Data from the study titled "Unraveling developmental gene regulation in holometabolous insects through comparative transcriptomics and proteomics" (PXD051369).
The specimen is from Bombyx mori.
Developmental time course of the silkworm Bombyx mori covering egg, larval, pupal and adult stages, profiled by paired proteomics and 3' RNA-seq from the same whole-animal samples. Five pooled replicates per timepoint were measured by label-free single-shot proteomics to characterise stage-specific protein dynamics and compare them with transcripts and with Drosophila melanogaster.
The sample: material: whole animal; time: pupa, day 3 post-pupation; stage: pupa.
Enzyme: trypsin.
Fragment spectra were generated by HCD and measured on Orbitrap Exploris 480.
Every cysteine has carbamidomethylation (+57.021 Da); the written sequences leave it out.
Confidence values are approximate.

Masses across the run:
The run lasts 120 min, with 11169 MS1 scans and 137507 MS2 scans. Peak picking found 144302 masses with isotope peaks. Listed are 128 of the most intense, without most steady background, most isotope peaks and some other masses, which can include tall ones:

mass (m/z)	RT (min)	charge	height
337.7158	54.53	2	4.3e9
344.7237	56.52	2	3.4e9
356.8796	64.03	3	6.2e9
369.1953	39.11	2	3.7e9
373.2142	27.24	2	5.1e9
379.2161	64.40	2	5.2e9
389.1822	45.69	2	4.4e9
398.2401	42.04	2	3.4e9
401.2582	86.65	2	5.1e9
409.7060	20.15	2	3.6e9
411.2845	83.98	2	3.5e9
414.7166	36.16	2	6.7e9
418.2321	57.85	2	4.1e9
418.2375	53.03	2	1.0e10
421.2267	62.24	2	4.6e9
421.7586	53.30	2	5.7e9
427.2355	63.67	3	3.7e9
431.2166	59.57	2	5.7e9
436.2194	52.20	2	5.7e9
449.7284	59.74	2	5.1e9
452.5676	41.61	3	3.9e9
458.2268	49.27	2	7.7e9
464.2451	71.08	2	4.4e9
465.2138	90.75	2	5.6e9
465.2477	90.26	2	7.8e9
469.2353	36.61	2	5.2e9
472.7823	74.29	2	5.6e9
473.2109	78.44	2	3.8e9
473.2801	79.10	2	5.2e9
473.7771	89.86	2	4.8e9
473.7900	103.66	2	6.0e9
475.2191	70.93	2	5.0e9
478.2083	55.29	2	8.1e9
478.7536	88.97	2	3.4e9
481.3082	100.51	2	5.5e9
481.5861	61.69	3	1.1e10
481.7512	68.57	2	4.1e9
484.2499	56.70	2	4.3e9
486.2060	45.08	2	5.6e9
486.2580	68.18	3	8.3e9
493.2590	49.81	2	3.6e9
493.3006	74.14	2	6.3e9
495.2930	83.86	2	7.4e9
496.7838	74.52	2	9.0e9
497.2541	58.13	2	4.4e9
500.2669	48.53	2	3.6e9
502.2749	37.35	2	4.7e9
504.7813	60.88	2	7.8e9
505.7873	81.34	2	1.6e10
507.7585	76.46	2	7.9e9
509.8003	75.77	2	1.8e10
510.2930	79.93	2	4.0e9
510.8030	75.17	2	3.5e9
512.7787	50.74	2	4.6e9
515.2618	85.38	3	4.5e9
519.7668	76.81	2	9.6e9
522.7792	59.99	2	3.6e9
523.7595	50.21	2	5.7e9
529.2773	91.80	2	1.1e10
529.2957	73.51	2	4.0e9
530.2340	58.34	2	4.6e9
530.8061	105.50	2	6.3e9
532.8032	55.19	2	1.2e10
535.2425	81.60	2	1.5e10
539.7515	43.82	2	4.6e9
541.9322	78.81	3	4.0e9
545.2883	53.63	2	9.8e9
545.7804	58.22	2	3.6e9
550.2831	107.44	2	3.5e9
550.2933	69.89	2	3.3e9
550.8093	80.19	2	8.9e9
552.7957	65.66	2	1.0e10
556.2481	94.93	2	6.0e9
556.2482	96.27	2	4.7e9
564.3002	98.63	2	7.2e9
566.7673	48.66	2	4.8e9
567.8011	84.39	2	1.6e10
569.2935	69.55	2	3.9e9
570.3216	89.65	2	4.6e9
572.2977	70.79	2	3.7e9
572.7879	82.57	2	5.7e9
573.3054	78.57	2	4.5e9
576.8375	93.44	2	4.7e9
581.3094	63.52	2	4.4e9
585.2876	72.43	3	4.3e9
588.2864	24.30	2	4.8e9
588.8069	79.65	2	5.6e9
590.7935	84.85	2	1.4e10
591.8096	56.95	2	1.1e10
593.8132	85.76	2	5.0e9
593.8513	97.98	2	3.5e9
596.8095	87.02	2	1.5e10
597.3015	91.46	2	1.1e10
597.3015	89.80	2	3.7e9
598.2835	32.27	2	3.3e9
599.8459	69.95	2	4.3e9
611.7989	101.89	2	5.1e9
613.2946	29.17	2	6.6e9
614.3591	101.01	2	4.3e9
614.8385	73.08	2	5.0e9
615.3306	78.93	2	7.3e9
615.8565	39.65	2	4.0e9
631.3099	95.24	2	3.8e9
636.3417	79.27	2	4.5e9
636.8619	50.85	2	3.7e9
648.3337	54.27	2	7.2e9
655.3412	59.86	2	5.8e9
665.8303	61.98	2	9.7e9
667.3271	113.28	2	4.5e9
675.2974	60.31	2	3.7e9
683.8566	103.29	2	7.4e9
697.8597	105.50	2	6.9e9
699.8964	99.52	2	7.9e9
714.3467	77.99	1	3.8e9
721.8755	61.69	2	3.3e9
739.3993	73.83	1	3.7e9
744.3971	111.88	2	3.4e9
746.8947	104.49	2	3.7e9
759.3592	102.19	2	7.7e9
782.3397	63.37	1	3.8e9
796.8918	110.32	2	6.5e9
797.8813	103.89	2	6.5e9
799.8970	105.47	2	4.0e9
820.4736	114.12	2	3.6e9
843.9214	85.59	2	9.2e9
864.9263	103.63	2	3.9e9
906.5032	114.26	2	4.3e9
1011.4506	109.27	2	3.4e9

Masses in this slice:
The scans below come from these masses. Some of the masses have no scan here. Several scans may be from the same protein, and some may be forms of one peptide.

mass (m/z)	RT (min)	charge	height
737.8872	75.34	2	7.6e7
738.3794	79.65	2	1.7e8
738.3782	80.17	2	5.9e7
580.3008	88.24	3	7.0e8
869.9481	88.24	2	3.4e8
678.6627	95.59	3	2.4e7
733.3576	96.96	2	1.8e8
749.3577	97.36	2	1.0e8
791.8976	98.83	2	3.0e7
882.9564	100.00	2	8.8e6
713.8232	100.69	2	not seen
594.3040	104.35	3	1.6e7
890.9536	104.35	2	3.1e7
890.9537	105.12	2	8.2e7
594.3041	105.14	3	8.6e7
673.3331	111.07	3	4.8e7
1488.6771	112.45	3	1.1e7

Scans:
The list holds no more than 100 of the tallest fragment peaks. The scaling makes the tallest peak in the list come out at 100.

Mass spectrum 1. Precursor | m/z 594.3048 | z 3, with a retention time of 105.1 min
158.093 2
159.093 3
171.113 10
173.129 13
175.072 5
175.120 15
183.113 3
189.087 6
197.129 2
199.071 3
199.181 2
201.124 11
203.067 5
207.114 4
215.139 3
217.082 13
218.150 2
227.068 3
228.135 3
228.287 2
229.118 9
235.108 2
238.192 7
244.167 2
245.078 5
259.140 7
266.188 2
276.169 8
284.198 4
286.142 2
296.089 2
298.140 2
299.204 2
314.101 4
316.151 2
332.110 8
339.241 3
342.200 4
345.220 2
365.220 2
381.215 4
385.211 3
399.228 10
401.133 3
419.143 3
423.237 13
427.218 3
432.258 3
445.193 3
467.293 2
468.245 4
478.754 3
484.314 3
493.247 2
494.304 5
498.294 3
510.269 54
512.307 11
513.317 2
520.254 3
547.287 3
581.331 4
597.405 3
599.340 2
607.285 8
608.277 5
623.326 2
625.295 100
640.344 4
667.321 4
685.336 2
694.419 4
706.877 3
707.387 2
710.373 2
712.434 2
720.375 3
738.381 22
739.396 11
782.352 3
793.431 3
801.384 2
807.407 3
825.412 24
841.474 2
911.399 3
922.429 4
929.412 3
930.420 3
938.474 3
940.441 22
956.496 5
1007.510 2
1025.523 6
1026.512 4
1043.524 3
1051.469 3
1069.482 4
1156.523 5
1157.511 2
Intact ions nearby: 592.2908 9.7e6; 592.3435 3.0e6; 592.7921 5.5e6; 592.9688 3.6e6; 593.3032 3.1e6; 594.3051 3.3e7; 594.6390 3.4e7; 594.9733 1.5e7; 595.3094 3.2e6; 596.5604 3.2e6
Peptide: (ac)-IKDLLSEDSLDSFTR
ID confidence: fairly high
From: Serpin domain-containing protein (692573, A0A8R2R4K6)
Identified fragments: 158.093 is y1-NH3 | 173.129 is int. LS-CO | 175.072 is int. DS-CO | 175.120 is y1 | 183.113 is int. LS-H2O | 189.087 is int. SE-CO | 199.071 is int. SE-H2O | 201.124 is int. LS | 203.067 is int. DS | 207.114 is int. SF-CO | 217.082 is int. SE | 227.068 is int. ED-H2O | 229.118 is int. DL | 235.108 is int. SF | 245.078 is int. ED | 259.140 is y2-NH3 | 266.188 is b2-H2O | 276.169 is y2 | 284.198 is b2 | 298.140 is int. DSL-H2O | 314.101 is int. SED-H2O | 316.151 is int. DSL | 332.110 is int. SED | 381.215 is b3-H2O | 399.228 is b3 | 419.143 is int. SEDS | 423.237 is y3 | 445.193 is int. LSED | 478.754 is b8^2 | 484.314 is a4 | 493.247 is y4-NH3 | 494.304 is b4-H2O | 510.269 is y4 | 512.307 is b4 | 607.285 is y5-H2O | 608.277 is y5-NH3 | 625.295 is y5 | 694.419 is b6-H2O | 712.434 is b6 | 720.375 is y6-H2O | 738.381 is y6 | 807.407 is y7-H2O | 825.412 is y7 | 841.474 is b7 | 922.429 is y8-H2O | 938.474 is b8-H2O | 940.441 is y8 | 956.496 is b8 | 1025.523 is b9-H2O | 1026.512 is b9-NH3 | 1043.524 is b9 | 1051.469 is y9-H2O | 1069.482 is y9 | 1156.523 is y10

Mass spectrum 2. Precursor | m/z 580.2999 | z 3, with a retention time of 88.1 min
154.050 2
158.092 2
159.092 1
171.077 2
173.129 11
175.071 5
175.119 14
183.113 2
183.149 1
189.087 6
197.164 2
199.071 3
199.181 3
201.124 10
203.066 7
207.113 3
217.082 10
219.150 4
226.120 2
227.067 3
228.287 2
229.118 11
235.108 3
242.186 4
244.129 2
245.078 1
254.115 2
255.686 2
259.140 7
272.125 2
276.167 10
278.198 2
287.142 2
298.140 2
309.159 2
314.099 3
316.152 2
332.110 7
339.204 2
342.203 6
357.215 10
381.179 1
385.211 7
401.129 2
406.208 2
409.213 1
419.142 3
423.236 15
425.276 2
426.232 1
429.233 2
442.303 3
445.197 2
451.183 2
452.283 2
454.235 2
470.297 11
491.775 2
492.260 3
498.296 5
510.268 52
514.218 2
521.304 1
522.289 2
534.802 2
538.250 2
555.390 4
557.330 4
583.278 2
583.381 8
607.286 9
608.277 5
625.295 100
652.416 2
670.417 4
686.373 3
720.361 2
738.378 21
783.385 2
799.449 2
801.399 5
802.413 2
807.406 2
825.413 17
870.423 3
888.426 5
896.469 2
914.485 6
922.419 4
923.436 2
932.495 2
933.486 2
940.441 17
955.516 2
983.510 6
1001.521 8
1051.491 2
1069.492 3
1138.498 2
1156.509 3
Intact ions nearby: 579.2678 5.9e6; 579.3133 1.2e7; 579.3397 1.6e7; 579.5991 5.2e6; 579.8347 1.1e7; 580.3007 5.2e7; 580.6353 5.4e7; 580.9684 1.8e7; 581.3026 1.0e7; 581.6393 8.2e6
Compared with scan 1, the neutral mass is about 42.01 Da lighter. Recurring here: scan 1's y3, y4, y5, y6, y7, y8, y9 and y10. Shifted by that mass: scan 1's b2 to 242.186, b3 to 357.215, b4 to 470.297, b6 to 670.417, b7 to 799.449.
Peptide: IKDLLSEDSLDSFTR
ID confidence: high
From: Serpin domain-containing protein (692573, A0A8R2R4K6)
Identified fragments: 158.092 is y1-NH3 | 173.129 is int. LS-CO | 175.071 is int. DS-CO | 175.119 is y1 | 183.113 is int. LS-H2O | 189.087 is int. SE-CO | 199.071 is int. SE-H2O | 201.124 is int. LS | 203.066 is int. DS | 207.113 is int. SF-CO | 217.082 is int. SE | 227.067 is int. ED-H2O | 229.118 is int. DL | 235.108 is int. SF | 242.186 is b2 | 244.129 is int. KD | 245.078 is int. ED | 259.140 is y2-NH3 | 276.167 is y2 | 298.140 is int. DSL-H2O | 314.099 is int. SED-H2O | 316.152 is int. DSL | 332.110 is int. SED | 339.204 is b3-H2O | 342.203 is int. DLL | 357.215 is b3 | 406.208 is y3-NH3 | 419.142 is int. SEDS | 423.236 is y3 | 429.233 is int. DLLS | 442.303 is a4 | 445.197 is int. LSED | 451.183 is int. DSFT | 452.283 is b4-H2O | 470.297 is b4 | 492.260 is y4-H2O | 510.268 is y4 | 555.390 is a5 | 583.381 is b5 | 607.286 is y5-H2O | 608.277 is y5-NH3 | 625.295 is y5 | 670.417 is b6 | 720.361 is y6-H2O | 738.378 is y6 | 799.449 is b7 | 807.406 is y7-H2O | 825.413 is y7 | 896.469 is b8-H2O | 914.485 is b8 | 922.419 is y8-H2O | 940.441 is y8 | 983.510 is b9-H2O | 1001.521 is b9 | 1069.492 is y9 | 1138.498 is y10-H2O | 1156.509 is y10

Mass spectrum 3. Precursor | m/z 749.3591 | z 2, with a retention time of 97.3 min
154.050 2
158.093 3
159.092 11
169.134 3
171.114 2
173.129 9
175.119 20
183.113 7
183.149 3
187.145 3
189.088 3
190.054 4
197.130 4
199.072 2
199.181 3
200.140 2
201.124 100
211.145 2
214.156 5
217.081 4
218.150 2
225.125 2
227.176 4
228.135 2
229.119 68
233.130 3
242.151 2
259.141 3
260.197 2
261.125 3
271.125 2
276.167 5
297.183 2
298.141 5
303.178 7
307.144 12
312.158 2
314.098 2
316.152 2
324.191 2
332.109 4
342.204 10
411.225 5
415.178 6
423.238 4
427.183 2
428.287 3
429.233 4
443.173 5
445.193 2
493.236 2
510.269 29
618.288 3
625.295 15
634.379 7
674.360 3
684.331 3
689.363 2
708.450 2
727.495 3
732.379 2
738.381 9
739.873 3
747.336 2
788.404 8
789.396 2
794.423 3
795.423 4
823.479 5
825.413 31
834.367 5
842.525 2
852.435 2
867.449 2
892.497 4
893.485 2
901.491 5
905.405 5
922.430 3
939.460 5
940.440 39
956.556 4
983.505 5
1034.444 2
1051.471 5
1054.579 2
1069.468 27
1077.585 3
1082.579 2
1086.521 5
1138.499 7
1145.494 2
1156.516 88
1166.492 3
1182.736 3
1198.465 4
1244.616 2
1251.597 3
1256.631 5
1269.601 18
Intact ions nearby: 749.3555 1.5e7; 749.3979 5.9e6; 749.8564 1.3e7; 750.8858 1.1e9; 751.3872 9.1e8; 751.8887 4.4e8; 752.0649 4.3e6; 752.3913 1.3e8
Compared with scan 2, the neutral mass is about 241.17 Da lighter. Recurring here: scan 2's y2, y3, y4, y5, y6, y7, y8 and y10. Shifted by that mass: scan 2's b4 to 229.119 (b2 here), b5 to 342.204 (b3 here), b6 to 429.233 (b4 here).
Peptide: DLLSEDSLDSFTR
ID confidence: high
From: Serpin domain-containing protein (692573, A0A8R2R4K6)
Identified fragments: 158.093 is y1-NH3 | 175.119 is y1 | 189.088 is int. SE-CO | 199.072 is int. SE-H2O | 199.181 is int. LL-CO | 201.124 is a2 | 217.081 is int. SE | 227.176 is int. LL | 229.119 is b2 | 259.141 is y2-NH3 | 276.167 is y2 | 298.141 is int. DSL-H2O | 314.098 is int. SED-H2O | 316.152 is int. DSL | 324.191 is b3-H2O | 332.109 is int. SED | 342.204 is b3 | 411.225 is b4-H2O | 423.238 is y3 | 429.233 is b4 | 445.193 is int. LSED | 510.269 is y4 | 625.295 is y5 | 738.381 is y6 | 825.413 is y7 | 922.430 is y8-H2O | 940.440 is y8 | 1051.471 is y9-H2O | 1138.499 is y10-H2O | 1156.516 is y10 | 1251.597 is y11-H2O | 1269.601 is y11

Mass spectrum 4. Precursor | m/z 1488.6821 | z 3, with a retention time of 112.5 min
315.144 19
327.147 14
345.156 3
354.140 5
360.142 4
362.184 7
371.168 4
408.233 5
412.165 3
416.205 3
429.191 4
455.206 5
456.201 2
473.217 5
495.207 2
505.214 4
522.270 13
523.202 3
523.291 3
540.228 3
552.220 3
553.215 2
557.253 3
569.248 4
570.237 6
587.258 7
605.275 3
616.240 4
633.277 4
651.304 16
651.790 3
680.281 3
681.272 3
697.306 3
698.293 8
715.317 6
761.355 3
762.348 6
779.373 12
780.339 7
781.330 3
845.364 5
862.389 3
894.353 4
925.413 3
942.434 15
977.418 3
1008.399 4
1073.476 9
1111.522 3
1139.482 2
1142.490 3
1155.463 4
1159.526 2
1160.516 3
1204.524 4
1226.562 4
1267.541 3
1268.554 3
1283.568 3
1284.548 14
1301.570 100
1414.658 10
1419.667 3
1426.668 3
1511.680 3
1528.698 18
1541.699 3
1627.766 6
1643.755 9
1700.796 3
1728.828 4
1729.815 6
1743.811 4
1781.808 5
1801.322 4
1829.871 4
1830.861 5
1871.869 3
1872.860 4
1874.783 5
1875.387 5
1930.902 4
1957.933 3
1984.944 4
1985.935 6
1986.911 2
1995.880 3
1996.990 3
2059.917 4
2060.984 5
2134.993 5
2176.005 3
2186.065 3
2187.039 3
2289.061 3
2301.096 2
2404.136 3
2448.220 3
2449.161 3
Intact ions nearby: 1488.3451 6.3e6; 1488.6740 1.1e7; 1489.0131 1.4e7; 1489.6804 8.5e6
Peptide: GTWQNQFDSISTMERPFYVDTETTVN(deam)IPMMYQENNFK as its M+1 isotope
ID confidence: medium
Runners-up: GTWQNQFDSISTMERPFYVDTETTVNIPMMYQENNFK as its M+2 isotope - very low
Either deamidation, or the instrument picked a heavier isotope.
From: Serpin domain-containing protein (692573, A0A8R2R4K6)
Identified fragments, taking the likeliest candidate: 315.144 is int. WQ | 327.147 is b3-H2O | 345.156 is b3 | 360.142 is int. PMM | 371.168 is int. QNQ | 408.233 is y3 | 429.191 is int. WQN | 455.206 is b4-H2O | 473.217 is b4 | 522.270 is y4 | 557.253 is int. WQNQ | 569.248 is b5-H2O | 570.237 is b5-NH3 | 587.258 is b5 | 651.304 is y5 | 697.306 is b6-H2O | 698.293 is b6-NH3 | 715.317 is b6 | 761.355 is y6-H2O | 762.348 is y6-NH3 | 779.373 is y6 | 845.364 is b7-NH3 | 862.389 is b7 | 925.413 is y7-NH3 | 942.434 is y7 | 977.418 is b8 | 1073.476 is y8 | 1159.526 is b10-H2O | 1160.516 is b10-NH3 | 1204.524 is y9 | 1283.568 is y10-H2O | 1284.548 is y10-NH3 | 1301.570 is y10 | 1414.658 is y11 | 1419.667 is y23^2 | 1511.680 is y12-H2O | 1643.755 is y27^2 | 1729.815 is y14 | 1743.811 is y29^2 | 1781.808 is b15 | 1801.322 is y30^2 | 1830.861 is y15 | 1986.911 is y33-H2O^2 | 1995.880 is y33^2 | 2059.917 is y34^2

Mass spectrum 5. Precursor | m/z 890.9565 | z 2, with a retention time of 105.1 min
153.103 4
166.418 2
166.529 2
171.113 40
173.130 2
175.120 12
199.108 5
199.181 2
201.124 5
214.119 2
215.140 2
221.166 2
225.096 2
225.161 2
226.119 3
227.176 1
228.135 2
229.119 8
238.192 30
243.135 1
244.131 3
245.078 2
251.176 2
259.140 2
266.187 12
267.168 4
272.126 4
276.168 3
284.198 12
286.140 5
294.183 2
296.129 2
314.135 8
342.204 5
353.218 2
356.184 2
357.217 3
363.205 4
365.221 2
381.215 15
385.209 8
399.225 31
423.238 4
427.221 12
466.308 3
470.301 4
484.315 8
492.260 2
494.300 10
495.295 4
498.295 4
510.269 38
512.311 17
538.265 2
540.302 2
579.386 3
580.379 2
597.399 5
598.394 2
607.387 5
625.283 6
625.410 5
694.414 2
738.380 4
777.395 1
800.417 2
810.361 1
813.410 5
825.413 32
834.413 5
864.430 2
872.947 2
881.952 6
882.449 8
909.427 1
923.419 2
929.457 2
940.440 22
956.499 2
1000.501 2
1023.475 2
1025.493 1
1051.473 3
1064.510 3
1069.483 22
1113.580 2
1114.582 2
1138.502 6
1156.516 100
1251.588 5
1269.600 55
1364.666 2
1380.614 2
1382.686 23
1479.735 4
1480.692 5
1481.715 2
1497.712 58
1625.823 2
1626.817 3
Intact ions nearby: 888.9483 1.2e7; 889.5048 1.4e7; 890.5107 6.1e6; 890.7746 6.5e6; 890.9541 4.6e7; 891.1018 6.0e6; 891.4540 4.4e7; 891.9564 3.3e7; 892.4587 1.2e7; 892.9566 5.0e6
The same neutral mass as scan 1, at another charge and at about the same time. Shared peaks include that scan's y2, y3, y4, y6, y7, y8, y9 and y10.
Peptide: (ac)-IKDLLSEDSLDSFTR
ID confidence: medium
Runners-up: IK(ac)DLLSEDSLDSFTR - very low
The site of the modification is ambiguous.
From: Serpin domain-containing protein (692573, A0A8R2R4K6), if the peptide is right
Identified fragments, taking the likeliest candidate: 173.130 is int. LS-CO | 175.120 is y1 | 199.181 is int. LL-CO | 201.124 is int. LS | 227.176 is int. LL | 229.119 is int. DL | 244.131 is int. KD | 245.078 is int. ED | 259.140 is y2-NH3 | 266.187 is b2-H2O | 267.168 is b2-NH3 | 276.168 is y2 | 284.198 is b2 | 342.204 is int. DLL | 357.217 is int. KDL | 381.215 is b3-H2O | 399.225 is b3 | 423.238 is y3 | 470.301 is int. KDLL | 484.315 is a4 | 492.260 is y4-H2O | 494.300 is b4-H2O | 510.269 is y4 | 512.311 is b4 | 607.387 is b5-H2O | 694.414 is b6-H2O | 738.380 is y6 | 813.410 is y14^2 | 825.413 is y7 | 881.952 is p-H2O^2 | 882.449 is p-NH3^2 | 923.419 is y8-NH3 | 940.440 is y8 | 956.499 is b8 | 1051.473 is y9-H2O | 1069.483 is y9 | 1138.502 is y10-H2O | 1156.516 is y10 | 1251.588 is y11-H2O | 1269.600 is y11 | 1364.666 is y12-H2O | 1382.686 is y12 | 1480.692 is y13-NH3 | 1497.712 is y13

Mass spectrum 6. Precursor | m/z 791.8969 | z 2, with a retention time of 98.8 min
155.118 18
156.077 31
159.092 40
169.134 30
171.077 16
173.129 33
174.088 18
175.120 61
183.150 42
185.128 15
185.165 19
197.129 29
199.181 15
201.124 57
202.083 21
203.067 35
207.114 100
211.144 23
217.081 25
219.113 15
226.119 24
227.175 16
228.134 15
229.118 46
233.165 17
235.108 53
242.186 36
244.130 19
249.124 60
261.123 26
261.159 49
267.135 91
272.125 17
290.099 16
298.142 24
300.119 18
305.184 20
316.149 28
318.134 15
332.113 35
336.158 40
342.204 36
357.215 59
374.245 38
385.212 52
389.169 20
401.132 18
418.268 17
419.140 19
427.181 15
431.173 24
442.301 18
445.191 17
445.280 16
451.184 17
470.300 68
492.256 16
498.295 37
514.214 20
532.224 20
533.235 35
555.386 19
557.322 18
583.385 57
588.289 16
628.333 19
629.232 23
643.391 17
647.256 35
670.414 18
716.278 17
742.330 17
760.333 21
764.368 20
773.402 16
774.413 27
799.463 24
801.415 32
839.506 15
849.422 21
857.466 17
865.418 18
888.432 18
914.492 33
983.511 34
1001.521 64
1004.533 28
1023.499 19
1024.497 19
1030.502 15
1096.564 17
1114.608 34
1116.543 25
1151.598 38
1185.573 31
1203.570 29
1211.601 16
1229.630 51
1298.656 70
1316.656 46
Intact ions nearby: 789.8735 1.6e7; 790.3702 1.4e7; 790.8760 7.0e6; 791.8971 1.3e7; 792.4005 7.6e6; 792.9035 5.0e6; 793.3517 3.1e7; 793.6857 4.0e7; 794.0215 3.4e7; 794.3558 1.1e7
Relative to scan 2, this peptide measures about 156.10 Da lighter. Shared peaks include that scan's b2, b3, b4, b5, b6, b7, b8 and b9. Shifted by that mass: that scan's y3 to 267.135 (y2 here).
Peptide: IKDLLSEDSLDSFT
ID confidence: high
From: Serpin domain-containing protein (692573, A0A8R2R4K6)
Identified fragments: 242.186 is b2 | 249.124 is y2-H2O | 267.135 is y2 | 298.142 is int. DSL-H2O | 316.149 is int. DSL | 332.113 is int. SED | 336.158 is y3-H2O | 342.204 is int. DLL | 357.215 is b3 | 419.140 is int. SEDS | 445.191 is int. LSED | 451.184 is y4-H2O | 470.300 is b4 | 492.256 is b9-H2O^2 | 555.386 is a5 | 583.385 is b5 | 670.414 is b6 | 799.463 is b7 | 914.492 is b8 | 983.511 is b9-H2O | 1001.521 is b9 | 1114.608 is b10 | 1229.630 is b11 | 1298.656 is b12-H2O | 1316.656 is b12

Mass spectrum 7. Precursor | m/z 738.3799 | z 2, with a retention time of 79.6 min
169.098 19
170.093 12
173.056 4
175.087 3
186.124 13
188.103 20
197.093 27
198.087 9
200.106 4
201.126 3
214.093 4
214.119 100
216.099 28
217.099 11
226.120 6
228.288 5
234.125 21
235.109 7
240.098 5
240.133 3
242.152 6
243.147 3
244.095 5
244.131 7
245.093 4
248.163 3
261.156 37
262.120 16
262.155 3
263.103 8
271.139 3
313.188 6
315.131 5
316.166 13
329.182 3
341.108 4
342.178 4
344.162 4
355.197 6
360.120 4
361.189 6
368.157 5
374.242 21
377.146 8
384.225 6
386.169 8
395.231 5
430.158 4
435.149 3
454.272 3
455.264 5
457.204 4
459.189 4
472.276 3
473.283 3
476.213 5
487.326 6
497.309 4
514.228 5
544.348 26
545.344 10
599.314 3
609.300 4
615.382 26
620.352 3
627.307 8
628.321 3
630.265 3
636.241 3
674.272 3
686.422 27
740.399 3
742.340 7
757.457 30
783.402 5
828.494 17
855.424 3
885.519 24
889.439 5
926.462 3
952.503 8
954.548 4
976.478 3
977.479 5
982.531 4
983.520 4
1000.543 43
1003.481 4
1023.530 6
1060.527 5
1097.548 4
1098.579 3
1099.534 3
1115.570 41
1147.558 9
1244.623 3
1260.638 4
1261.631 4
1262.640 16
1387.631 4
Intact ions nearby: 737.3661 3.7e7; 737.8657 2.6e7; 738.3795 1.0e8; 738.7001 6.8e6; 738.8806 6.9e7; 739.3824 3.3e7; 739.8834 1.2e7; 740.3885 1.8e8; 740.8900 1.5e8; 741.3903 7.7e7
Peptide: VDFNDGAAAAGLINK
ID confidence: low
Runners-up: VDFDNGAAAAGLINK - very low
The peaks leave doubt about the order of one residue pair.
Identified fragments, taking the likeliest candidate: 197.093 is b2-H2O | 214.119 is int. AAA | 242.152 is int. AGL | 243.147 is y2-H2O | 244.095 is int. DGA | 244.131 is y2-NH3 | 261.156 is y2 | 271.139 is int. GAAA | 313.188 is int. AAGL | 315.131 is int. DGAA | 344.162 is b3-H2O | 374.242 is y3 | 377.146 is int. DFN | 459.189 is b4-NH3 | 476.213 is b4 | 487.326 is y4 | 544.348 is y5 | 615.382 is y6 | 686.422 is y7 | 757.457 is y8 | 828.494 is y9 | 885.519 is y10 | 982.531 is y11-H2O | 983.520 is y11-NH3 | 1000.543 is y11 | 1097.548 is y12-NH3 | 1244.623 is y13-NH3

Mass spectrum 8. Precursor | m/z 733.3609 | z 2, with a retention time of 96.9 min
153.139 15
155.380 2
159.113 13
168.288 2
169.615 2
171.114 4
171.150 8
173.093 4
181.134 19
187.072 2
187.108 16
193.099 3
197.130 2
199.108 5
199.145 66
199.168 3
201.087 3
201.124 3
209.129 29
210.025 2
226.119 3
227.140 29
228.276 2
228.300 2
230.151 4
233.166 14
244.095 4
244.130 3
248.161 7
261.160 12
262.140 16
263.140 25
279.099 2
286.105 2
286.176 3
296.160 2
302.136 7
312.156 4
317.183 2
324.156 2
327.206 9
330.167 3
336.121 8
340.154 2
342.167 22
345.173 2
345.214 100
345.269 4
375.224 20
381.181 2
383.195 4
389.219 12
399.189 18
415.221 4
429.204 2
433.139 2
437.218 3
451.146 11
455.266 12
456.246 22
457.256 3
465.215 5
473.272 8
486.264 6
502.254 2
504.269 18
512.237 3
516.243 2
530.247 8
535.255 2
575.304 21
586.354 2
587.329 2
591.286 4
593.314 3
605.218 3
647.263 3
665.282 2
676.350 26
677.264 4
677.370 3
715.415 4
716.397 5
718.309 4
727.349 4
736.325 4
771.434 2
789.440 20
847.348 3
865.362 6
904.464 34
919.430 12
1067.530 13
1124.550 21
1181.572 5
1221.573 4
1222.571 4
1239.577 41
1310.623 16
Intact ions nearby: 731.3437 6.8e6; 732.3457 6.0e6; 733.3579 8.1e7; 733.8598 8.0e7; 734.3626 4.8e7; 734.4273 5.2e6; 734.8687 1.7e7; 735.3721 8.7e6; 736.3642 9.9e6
Peptide: (ac)-LADGYDLTAELDK
ID confidence: medium
From: Serpin domain-containing protein (692573, A0A8R2R4K6), if the peptide is right
Identified fragments: 173.093 is int. TA | 187.072 is int. AD | 199.145 is a2 | 201.087 is int. AE | 209.129 is b2-H2O | 227.140 is b2 | 244.095 is int. ADG | 244.130 is y2-H2O | 262.140 is y2 | 279.099 is int. YD | 286.176 is int. LTA | 302.136 is int. TAE | 324.156 is b3-H2O | 330.167 is y6-NH3^2 | 336.121 is int. DGY | 342.167 is b3 | 375.224 is y3 | 381.181 is b4-H2O | 399.189 is b4 | 415.221 is int. LTAE | 451.146 is int. DGYD | 504.269 is y4 | 575.304 is y5 | 676.350 is y6 | 771.434 is y7-H2O | 789.440 is y7 | 904.464 is y8 | 1067.530 is y9 | 1124.550 is y10 | 1221.573 is y11-H2O | 1222.571 is y11-H2O 13C | 1239.577 is y11 | 1310.623 is y12

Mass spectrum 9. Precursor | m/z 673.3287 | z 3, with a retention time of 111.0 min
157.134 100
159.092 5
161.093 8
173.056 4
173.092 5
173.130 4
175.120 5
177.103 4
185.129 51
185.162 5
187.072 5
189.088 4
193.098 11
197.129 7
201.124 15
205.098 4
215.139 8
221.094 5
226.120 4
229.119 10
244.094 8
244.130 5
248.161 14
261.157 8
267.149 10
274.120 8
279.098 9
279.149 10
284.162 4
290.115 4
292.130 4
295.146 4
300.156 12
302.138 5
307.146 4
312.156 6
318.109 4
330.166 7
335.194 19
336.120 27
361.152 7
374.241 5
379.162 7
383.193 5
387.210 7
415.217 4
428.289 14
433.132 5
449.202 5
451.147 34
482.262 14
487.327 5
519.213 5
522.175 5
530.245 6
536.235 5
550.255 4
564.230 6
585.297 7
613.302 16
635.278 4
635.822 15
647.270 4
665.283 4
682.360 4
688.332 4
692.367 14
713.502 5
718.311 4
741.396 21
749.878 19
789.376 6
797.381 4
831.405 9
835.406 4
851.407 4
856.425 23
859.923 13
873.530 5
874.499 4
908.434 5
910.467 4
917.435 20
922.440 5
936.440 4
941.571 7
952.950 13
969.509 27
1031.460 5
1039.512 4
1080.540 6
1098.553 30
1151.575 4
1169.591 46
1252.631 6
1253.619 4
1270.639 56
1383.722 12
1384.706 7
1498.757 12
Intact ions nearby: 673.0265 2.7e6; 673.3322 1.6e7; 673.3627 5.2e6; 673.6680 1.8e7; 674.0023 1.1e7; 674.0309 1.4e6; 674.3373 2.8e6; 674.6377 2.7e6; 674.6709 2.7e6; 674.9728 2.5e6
Peptide: LADGYDLTAELDKMFSTK
ID confidence: fairly high
From: Serpin domain-containing protein (692573, A0A8R2R4K6)
Identified fragments: 157.134 is a2 | 159.092 is y3-H2O^2 | 161.093 is int. ST-CO | 173.056 is int. DG | 173.092 is int. TA | 185.129 is b2 | 187.072 is int. AD | 189.088 is int. ST | 193.098 is int. GY-CO | 197.129 is int. LT-H2O | 201.124 is int. DL-CO | 215.139 is int. LT | 221.094 is int. GY | 229.119 is int. DL | 244.094 is int. ADG | 244.130 is int. DK | 248.161 is y2 | 279.098 is int. YD | 300.156 is b3 | 302.138 is int. TAE | 312.156 is int. DLT-H2O | 330.166 is int. DLT | 335.194 is y3 | 336.120 is int. DGY | 415.217 is int. LTAE | 449.202 is int. GYDL | 451.147 is int. DGYD | 482.262 is y4 | 585.297 is y10^2 | 613.302 is y5 | 635.822 is y11^2 | 692.367 is y12^2 | 741.396 is y6 | 749.878 is y13^2 | 831.405 is y14^2 | 851.407 is y15-NH3^2 | 856.425 is y7 | 859.923 is y15^2 | 908.434 is y16-H2O^2 | 917.435 is y16^2 | 936.440 is b17^2 | 952.950 is y17^2 | 969.509 is y8 | 1080.540 is y9-H2O | 1098.553 is y9 | 1151.575 is y10-H2O | 1169.591 is y10 | 1252.631 is y11-H2O | 1253.619 is y11-NH3 | 1270.639 is y11 | 1383.722 is y12 | 1498.757 is y13

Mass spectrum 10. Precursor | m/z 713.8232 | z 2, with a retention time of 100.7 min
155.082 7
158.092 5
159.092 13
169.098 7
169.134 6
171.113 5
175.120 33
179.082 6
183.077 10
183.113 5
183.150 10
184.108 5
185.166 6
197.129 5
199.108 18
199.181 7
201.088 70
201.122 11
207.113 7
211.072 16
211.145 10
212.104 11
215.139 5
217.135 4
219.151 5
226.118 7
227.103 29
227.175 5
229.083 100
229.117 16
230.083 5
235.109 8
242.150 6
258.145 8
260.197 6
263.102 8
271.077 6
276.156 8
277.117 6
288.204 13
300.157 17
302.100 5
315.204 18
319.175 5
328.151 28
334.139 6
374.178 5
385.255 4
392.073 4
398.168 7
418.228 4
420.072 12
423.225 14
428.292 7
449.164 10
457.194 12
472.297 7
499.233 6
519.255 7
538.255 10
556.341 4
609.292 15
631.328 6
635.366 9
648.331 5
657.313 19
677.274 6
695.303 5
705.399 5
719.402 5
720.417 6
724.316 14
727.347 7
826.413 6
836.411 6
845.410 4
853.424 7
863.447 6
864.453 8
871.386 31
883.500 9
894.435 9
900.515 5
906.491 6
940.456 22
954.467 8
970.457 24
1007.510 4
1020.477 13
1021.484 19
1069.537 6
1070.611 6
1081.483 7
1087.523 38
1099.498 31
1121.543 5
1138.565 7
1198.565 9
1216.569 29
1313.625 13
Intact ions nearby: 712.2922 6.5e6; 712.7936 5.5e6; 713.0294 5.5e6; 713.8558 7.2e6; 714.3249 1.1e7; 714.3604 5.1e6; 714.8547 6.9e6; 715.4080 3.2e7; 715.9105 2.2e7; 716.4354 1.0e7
Peptide: (ac)-DAVEVFDADFEK
ID confidence: medium
From: Serpin domain-containing protein (692573, A0A8R2R4K6), if the peptide is right
Identified fragments: 201.088 is a2 | 211.072 is b2-H2O | 229.083 is b2 | 258.145 is y2-H2O | 276.156 is y2 | 300.157 is a3 | 302.100 is int. DAD | 328.151 is b3 | 334.139 is int. FDA | 423.225 is y3 | 457.194 is b4 | 538.255 is y4 | 609.292 is y5 | 724.316 is y6 | 871.386 is y7 | 970.457 is y8 | 1081.483 is y9-H2O | 1099.498 is y9 | 1198.565 is y10

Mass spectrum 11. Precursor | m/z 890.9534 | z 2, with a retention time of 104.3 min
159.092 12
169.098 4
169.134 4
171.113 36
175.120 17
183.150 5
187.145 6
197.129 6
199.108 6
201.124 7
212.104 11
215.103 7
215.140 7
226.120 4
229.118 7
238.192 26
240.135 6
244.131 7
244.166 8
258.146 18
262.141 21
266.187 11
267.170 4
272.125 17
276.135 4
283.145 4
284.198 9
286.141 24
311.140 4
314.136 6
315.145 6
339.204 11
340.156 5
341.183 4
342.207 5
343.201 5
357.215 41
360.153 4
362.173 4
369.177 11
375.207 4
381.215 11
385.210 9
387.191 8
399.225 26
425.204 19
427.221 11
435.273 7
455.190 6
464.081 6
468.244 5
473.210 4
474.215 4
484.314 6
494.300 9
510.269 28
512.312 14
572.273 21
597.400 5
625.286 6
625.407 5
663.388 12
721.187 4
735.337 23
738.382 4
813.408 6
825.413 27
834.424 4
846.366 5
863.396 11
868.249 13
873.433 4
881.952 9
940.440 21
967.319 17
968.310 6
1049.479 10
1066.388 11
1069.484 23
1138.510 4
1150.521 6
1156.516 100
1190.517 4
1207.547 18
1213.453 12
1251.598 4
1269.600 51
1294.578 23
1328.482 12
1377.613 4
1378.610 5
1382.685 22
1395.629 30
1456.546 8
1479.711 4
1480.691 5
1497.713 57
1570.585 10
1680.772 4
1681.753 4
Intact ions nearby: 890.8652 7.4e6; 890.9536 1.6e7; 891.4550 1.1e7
Same neutral mass as scan 1, in a different charge state. The peaks in common include that scan's b4, y1, y4, y6, y7, y8, y9 and y10.
Peptide: (ac)-IKDLLSEDSLDSFTR
ID confidence: medium
From: Serpin domain-containing protein (692573, A0A8R2R4K6), if the peptide is right
Identified fragments: 175.120 is y1 | 266.187 is b2-H2O | 267.170 is b2-NH3 | 284.198 is b2 | 357.215 is int. KDL | 381.215 is b3-H2O | 399.225 is b3 | 484.314 is a4 | 494.300 is b4-H2O | 510.269 is y4 | 512.312 is b4 | 738.382 is y6 | 813.408 is y14^2 | 825.413 is y7 | 881.952 is p-H2O^2 | 940.440 is y8 | 1069.484 is y9 | 1138.510 is y10-H2O | 1156.516 is y10 | 1251.598 is y11-H2O | 1269.600 is y11 | 1382.685 is y12 | 1479.711 is y13-H2O | 1480.691 is y13-NH3 | 1497.713 is y13

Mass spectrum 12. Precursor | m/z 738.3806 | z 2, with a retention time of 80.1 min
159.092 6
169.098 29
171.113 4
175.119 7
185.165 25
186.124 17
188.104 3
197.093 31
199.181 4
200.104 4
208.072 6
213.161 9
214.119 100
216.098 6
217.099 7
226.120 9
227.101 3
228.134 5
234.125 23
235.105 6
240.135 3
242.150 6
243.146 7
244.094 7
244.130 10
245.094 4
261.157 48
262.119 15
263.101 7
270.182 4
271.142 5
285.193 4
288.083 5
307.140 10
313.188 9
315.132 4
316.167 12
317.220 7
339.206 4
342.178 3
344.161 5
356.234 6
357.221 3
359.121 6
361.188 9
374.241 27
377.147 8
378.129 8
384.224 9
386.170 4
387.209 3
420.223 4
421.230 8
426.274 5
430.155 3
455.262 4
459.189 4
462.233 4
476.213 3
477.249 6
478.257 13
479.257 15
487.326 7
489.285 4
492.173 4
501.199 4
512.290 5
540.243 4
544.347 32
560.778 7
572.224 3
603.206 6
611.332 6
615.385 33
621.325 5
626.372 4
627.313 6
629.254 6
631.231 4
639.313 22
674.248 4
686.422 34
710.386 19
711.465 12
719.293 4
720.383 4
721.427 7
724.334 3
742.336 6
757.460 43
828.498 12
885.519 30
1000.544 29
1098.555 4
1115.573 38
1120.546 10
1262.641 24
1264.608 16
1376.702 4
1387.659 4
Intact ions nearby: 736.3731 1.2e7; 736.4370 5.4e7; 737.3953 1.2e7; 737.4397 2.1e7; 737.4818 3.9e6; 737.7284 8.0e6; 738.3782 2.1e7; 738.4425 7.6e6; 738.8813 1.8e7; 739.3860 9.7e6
Peptide: VDFDNGAAAAGLINK
ID confidence: fairly high
Runners-up: VDFNDGAAAAGLINK - very low
The peaks leave doubt about the order of one residue pair.
From: Serpin domain-containing protein (692573, A0A8R2R4K6) (or a close relative)
Identified fragments, taking the likeliest candidate: 197.093 is b2-H2O | 200.104 is int. GAA | 214.119 is int. AAA | 242.150 is int. AGL | 243.146 is y2-H2O | 244.130 is y2-NH3 | 261.157 is y2 | 271.142 is int. GAAA | 313.188 is int. AAGL | 344.161 is b3-H2O | 374.241 is y3 | 377.147 is int. FDN | 378.129 is int. DFD | 459.189 is b4-H2O | 487.326 is y4 | 492.173 is int. DFDN | 544.347 is y5 | 615.385 is y6 | 686.422 is y7 | 757.460 is y8 | 828.498 is y9 | 885.519 is y10

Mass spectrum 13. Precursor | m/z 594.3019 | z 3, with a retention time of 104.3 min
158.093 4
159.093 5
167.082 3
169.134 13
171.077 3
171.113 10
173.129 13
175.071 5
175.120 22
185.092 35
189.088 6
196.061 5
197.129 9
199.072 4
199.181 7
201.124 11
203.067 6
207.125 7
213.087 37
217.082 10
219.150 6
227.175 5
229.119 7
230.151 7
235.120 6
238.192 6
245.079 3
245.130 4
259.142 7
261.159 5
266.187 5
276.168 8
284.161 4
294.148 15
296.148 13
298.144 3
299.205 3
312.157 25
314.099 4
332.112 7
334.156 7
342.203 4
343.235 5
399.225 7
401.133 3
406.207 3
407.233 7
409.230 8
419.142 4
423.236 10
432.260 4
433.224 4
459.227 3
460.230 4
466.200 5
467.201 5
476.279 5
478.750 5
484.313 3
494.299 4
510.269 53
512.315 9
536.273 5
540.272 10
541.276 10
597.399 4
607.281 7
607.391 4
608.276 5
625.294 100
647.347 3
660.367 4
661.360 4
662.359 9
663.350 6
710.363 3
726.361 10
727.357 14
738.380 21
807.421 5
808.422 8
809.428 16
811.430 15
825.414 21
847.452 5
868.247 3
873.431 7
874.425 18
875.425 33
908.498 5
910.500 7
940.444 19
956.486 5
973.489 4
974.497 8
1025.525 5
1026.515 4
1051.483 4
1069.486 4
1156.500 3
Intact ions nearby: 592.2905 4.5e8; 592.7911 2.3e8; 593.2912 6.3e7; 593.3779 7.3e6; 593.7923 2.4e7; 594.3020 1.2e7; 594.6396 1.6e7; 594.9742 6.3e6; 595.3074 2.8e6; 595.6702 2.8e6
Same precursor as scan 1. The peaks in common include scan 1's y3, y4, y5, y6, y7, y8, y9 and y10.
Peptide: (ac)-IKDLLSEDSLDSFTR
ID confidence: fairly high
From: Serpin domain-containing protein (692573, A0A8R2R4K6)
Identified fragments: 158.093 is y1-NH3 | 175.120 is y1 | 259.142 is y2-NH3 | 266.187 is b2-H2O | 276.168 is y2 | 314.099 is int. SED-H2O | 332.112 is int. SED | 342.203 is int. DLL | 399.225 is b3 | 406.207 is y3-NH3 | 419.142 is int. SEDS | 423.236 is y3 | 478.750 is b8^2 | 484.313 is a4 | 494.299 is b4-H2O | 510.269 is y4 | 512.315 is b4 | 607.281 is y5-H2O | 607.391 is b5-H2O | 608.276 is y5-NH3 | 625.294 is y5 | 738.380 is y6 | 825.414 is y7 | 940.444 is y8 | 956.486 is b8 | 1025.525 is b9-H2O | 1026.515 is b9-NH3 | 1051.483 is y9-H2O | 1069.486 is y9 | 1156.500 is y10

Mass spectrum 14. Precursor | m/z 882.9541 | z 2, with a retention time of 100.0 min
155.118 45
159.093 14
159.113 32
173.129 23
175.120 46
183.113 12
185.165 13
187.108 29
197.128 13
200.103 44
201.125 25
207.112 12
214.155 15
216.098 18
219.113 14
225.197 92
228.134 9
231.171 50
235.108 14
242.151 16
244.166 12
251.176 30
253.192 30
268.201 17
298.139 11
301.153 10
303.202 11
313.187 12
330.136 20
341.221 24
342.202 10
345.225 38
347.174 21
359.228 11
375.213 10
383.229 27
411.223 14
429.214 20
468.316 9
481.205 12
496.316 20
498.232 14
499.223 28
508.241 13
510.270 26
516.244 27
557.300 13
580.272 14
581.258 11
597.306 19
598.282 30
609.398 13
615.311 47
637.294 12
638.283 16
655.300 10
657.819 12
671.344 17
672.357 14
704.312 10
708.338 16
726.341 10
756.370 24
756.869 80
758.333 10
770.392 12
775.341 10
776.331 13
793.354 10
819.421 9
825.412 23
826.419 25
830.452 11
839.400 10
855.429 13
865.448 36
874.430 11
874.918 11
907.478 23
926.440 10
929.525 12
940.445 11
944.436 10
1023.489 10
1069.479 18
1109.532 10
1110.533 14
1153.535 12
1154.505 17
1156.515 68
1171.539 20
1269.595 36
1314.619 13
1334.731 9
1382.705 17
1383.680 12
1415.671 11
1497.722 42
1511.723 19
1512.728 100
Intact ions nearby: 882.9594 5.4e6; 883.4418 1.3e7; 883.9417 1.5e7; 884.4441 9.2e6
Relative to scan 2, the neutral mass is about 26.02 Da heavier. Shared peaks include that scan's y1, y4, y7, y8, y9 and y10. Shifted by that mass: scan 2's b2 to 268.201, b3 to 383.229, b4 to 496.316, b5 to 609.398.
Peptide: (+26)-IKDLLSEDSLDSFTR
ID confidence: medium
From: Serpin domain-containing protein (692573, A0A8R2R4K6), if the peptide is right
Identified fragments: 175.120 is y1 | 251.176 is b2-NH3 | 268.201 is b2 | 383.229 is b3 | 468.316 is a4 | 496.316 is b4 | 510.270 is y4 | 609.398 is b5 | 825.412 is y7 | 874.430 is p-NH3^2 | 940.445 is y8 | 1069.479 is y9 | 1156.515 is y10 | 1269.595 is y11 | 1382.705 is y12 | 1497.722 is y13

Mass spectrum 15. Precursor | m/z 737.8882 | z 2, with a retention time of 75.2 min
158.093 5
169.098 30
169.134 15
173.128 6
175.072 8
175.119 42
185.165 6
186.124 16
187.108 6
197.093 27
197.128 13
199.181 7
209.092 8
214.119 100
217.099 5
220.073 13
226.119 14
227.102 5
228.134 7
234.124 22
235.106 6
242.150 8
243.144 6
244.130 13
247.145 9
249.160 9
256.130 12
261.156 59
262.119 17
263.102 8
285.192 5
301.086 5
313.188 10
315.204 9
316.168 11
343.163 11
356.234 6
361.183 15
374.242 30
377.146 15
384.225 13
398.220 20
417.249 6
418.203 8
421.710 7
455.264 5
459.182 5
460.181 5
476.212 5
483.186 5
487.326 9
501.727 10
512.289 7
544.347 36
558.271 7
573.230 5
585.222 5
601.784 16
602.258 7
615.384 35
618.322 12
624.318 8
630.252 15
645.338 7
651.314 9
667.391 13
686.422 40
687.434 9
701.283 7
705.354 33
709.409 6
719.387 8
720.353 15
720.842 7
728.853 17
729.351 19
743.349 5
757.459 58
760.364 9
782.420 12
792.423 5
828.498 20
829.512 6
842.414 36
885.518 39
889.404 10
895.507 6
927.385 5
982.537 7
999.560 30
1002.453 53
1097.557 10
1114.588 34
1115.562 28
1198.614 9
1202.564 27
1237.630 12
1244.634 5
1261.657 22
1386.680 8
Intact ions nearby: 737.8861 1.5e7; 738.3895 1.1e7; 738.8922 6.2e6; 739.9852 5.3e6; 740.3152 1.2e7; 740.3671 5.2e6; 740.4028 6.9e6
Peptide: VNFDNGAAAAGLINK
ID confidence: high
From: Serpin domain-containing protein (692573, A0A8R2R4K6)
Identified fragments: 186.124 is a2 | 197.093 is b2-NH3 | 214.119 is b2 | 228.134 is int. IN | 234.124 is int. NF-CO | 235.106 is int. FD-CO | 242.150 is int. AGL | 243.144 is y2-H2O | 244.130 is y2-NH3 | 261.156 is y2 | 262.119 is int. NF | 263.102 is int. FD | 313.188 is int. AAGL | 374.242 is y3 | 377.146 is int. NFD | 476.212 is b4 | 487.326 is y4 | 544.347 is y5 | 573.230 is b5-NH3 | 615.384 is y6 | 630.252 is b6-NH3 | 686.422 is y7 | 757.459 is y8 | 828.498 is y9 | 885.518 is y10 | 982.537 is y11-NH3 | 999.560 is y11 | 1097.557 is y12-NH3 | 1114.588 is y12 | 1244.634 is y13-NH3 | 1261.657 is y13

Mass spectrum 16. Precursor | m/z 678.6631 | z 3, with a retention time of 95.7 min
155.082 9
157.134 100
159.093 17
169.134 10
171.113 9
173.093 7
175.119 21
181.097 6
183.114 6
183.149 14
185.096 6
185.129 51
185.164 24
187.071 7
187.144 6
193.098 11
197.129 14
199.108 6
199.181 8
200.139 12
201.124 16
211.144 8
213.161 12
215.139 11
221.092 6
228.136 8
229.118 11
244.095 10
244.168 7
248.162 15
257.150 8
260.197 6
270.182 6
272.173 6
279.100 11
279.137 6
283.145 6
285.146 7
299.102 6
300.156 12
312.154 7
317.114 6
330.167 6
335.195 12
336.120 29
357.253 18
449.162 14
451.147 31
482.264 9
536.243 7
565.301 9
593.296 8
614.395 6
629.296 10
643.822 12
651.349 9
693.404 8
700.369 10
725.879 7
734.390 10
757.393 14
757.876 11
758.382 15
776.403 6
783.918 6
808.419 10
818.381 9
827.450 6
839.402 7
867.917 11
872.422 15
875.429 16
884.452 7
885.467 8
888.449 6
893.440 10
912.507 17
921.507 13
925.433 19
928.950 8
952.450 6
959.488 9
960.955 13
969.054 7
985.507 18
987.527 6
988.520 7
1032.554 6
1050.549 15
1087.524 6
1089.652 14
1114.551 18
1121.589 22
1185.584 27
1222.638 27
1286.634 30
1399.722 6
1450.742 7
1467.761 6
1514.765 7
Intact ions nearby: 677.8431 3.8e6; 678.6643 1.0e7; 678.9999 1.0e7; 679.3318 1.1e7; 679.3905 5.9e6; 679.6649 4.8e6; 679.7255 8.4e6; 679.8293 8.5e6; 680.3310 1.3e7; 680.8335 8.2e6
Relative to scan 9, the neutral mass is about 16.00 Da heavier. Shared peaks include that scan's b2, b3, y2, y3 and y4. Shifted by that mass: scan 9's y5 to 629.296, y6 to 757.393, y7 to 872.422, y8 to 985.507, y9 to 1114.551.
Peptide: LADGYDLTAELDKM(ox)FSTK
ID confidence: high
From: Serpin domain-containing protein (692573, A0A8R2R4K6)
Identified fragments: 157.134 is a2 | 159.093 is y3-H2O^2 | 185.129 is b2 | 244.095 is int. ADG | 248.162 is y2 | 300.156 is b3 | 312.154 is int. DLT-H2O | 330.167 is int. DLT | 335.195 is y3 | 336.120 is int. DGY | 451.147 is int. DGYD | 482.264 is y4 | 565.301 is y5-CH4SO | 593.296 is y10^2 | 629.296 is y5 | 643.822 is y11^2 | 700.369 is y12^2 | 725.879 is y13-CH4SO^2 | 757.393 is y6 | 757.876 is y13^2 | 758.382 is y13^2 13C | 808.419 is y7-CH4SO | 839.402 is y14^2 | 867.917 is y15^2 | 872.422 is y7 | 893.440 is y16-CH4SO^2 | 921.507 is y8-CH4SO | 925.433 is y16^2 | 928.950 is y17-CH4SO^2 | 960.955 is y17^2 | 985.507 is y8 | 1050.549 is y9-CH4SO | 1114.551 is y9 | 1121.589 is y10-CH4SO | 1185.584 is y10 | 1222.638 is y11-CH4SO | 1286.634 is y11 | 1399.722 is y12 | 1450.742 is y13-CH4SO

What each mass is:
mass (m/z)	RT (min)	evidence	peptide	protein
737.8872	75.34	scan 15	VNFDNGAAAAGLINK	Serpin domain-containing protein (A0A8R2R4K6)
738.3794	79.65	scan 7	VDFNDGAAAAGLINK (only a guess)	-
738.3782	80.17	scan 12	VDFDNGAAAAGLINK	Serpin domain-containing protein (A0A8R2R4K6) (or a close relative)
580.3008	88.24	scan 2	IKDLLSEDSLDSFTR	Serpin domain-containing protein (A0A8R2R4K6)
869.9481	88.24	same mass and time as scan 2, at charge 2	IKDLLSEDSLDSFTR	Serpin domain-containing protein (A0A8R2R4K6)
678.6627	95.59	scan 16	LADGYDLTAELDKM(ox)FSTK	Serpin domain-containing protein (A0A8R2R4K6)
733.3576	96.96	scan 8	(ac)-LADGYDLTAELDK (uncertain)	Serpin domain-containing protein (A0A8R2R4K6), if the peptide is right
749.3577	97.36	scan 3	DLLSEDSLDSFTR	Serpin domain-containing protein (A0A8R2R4K6)
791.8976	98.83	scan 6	IKDLLSEDSLDSFT	Serpin domain-containing protein (A0A8R2R4K6)
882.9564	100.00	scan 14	(+26)-IKDLLSEDSLDSFTR (uncertain)	Serpin domain-containing protein (A0A8R2R4K6), if the peptide is right
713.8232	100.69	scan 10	(ac)-DAVEVFDADFEK (uncertain)	Serpin domain-containing protein (A0A8R2R4K6), if the peptide is right
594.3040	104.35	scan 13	(ac)-IKDLLSEDSLDSFTR	Serpin domain-containing protein (A0A8R2R4K6)
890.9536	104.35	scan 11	(ac)-IKDLLSEDSLDSFTR (uncertain)	Serpin domain-containing protein (A0A8R2R4K6), if the peptide is right
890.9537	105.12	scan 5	(ac)-IKDLLSEDSLDSFTR (uncertain)	Serpin domain-containing protein (A0A8R2R4K6), if the peptide is right
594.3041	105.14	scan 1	(ac)-IKDLLSEDSLDSFTR	Serpin domain-containing protein (A0A8R2R4K6)
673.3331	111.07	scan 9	LADGYDLTAELDKMFSTK	Serpin domain-containing protein (A0A8R2R4K6)
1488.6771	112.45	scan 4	GTWQNQFDSISTMERPFYVDTETTVN(deam)IPMMYQENNFK as its M+1 isotope (uncertain)	Serpin domain-containing protein (A0A8R2R4K6)

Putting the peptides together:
- Scans 1, 2, 3, 4, 6, 9, 12, 13, 15 and 16: 7 peptides of Serpin domain-containing protein (692573, A0A8R2R4K6). These scans cover residues 140-154, 164-178, 189-225 and 266-283 of its 409 residues. 1 of the peptides could also come from a close relative. Scans 5, 8, 10, 11 and 14 may belong here too.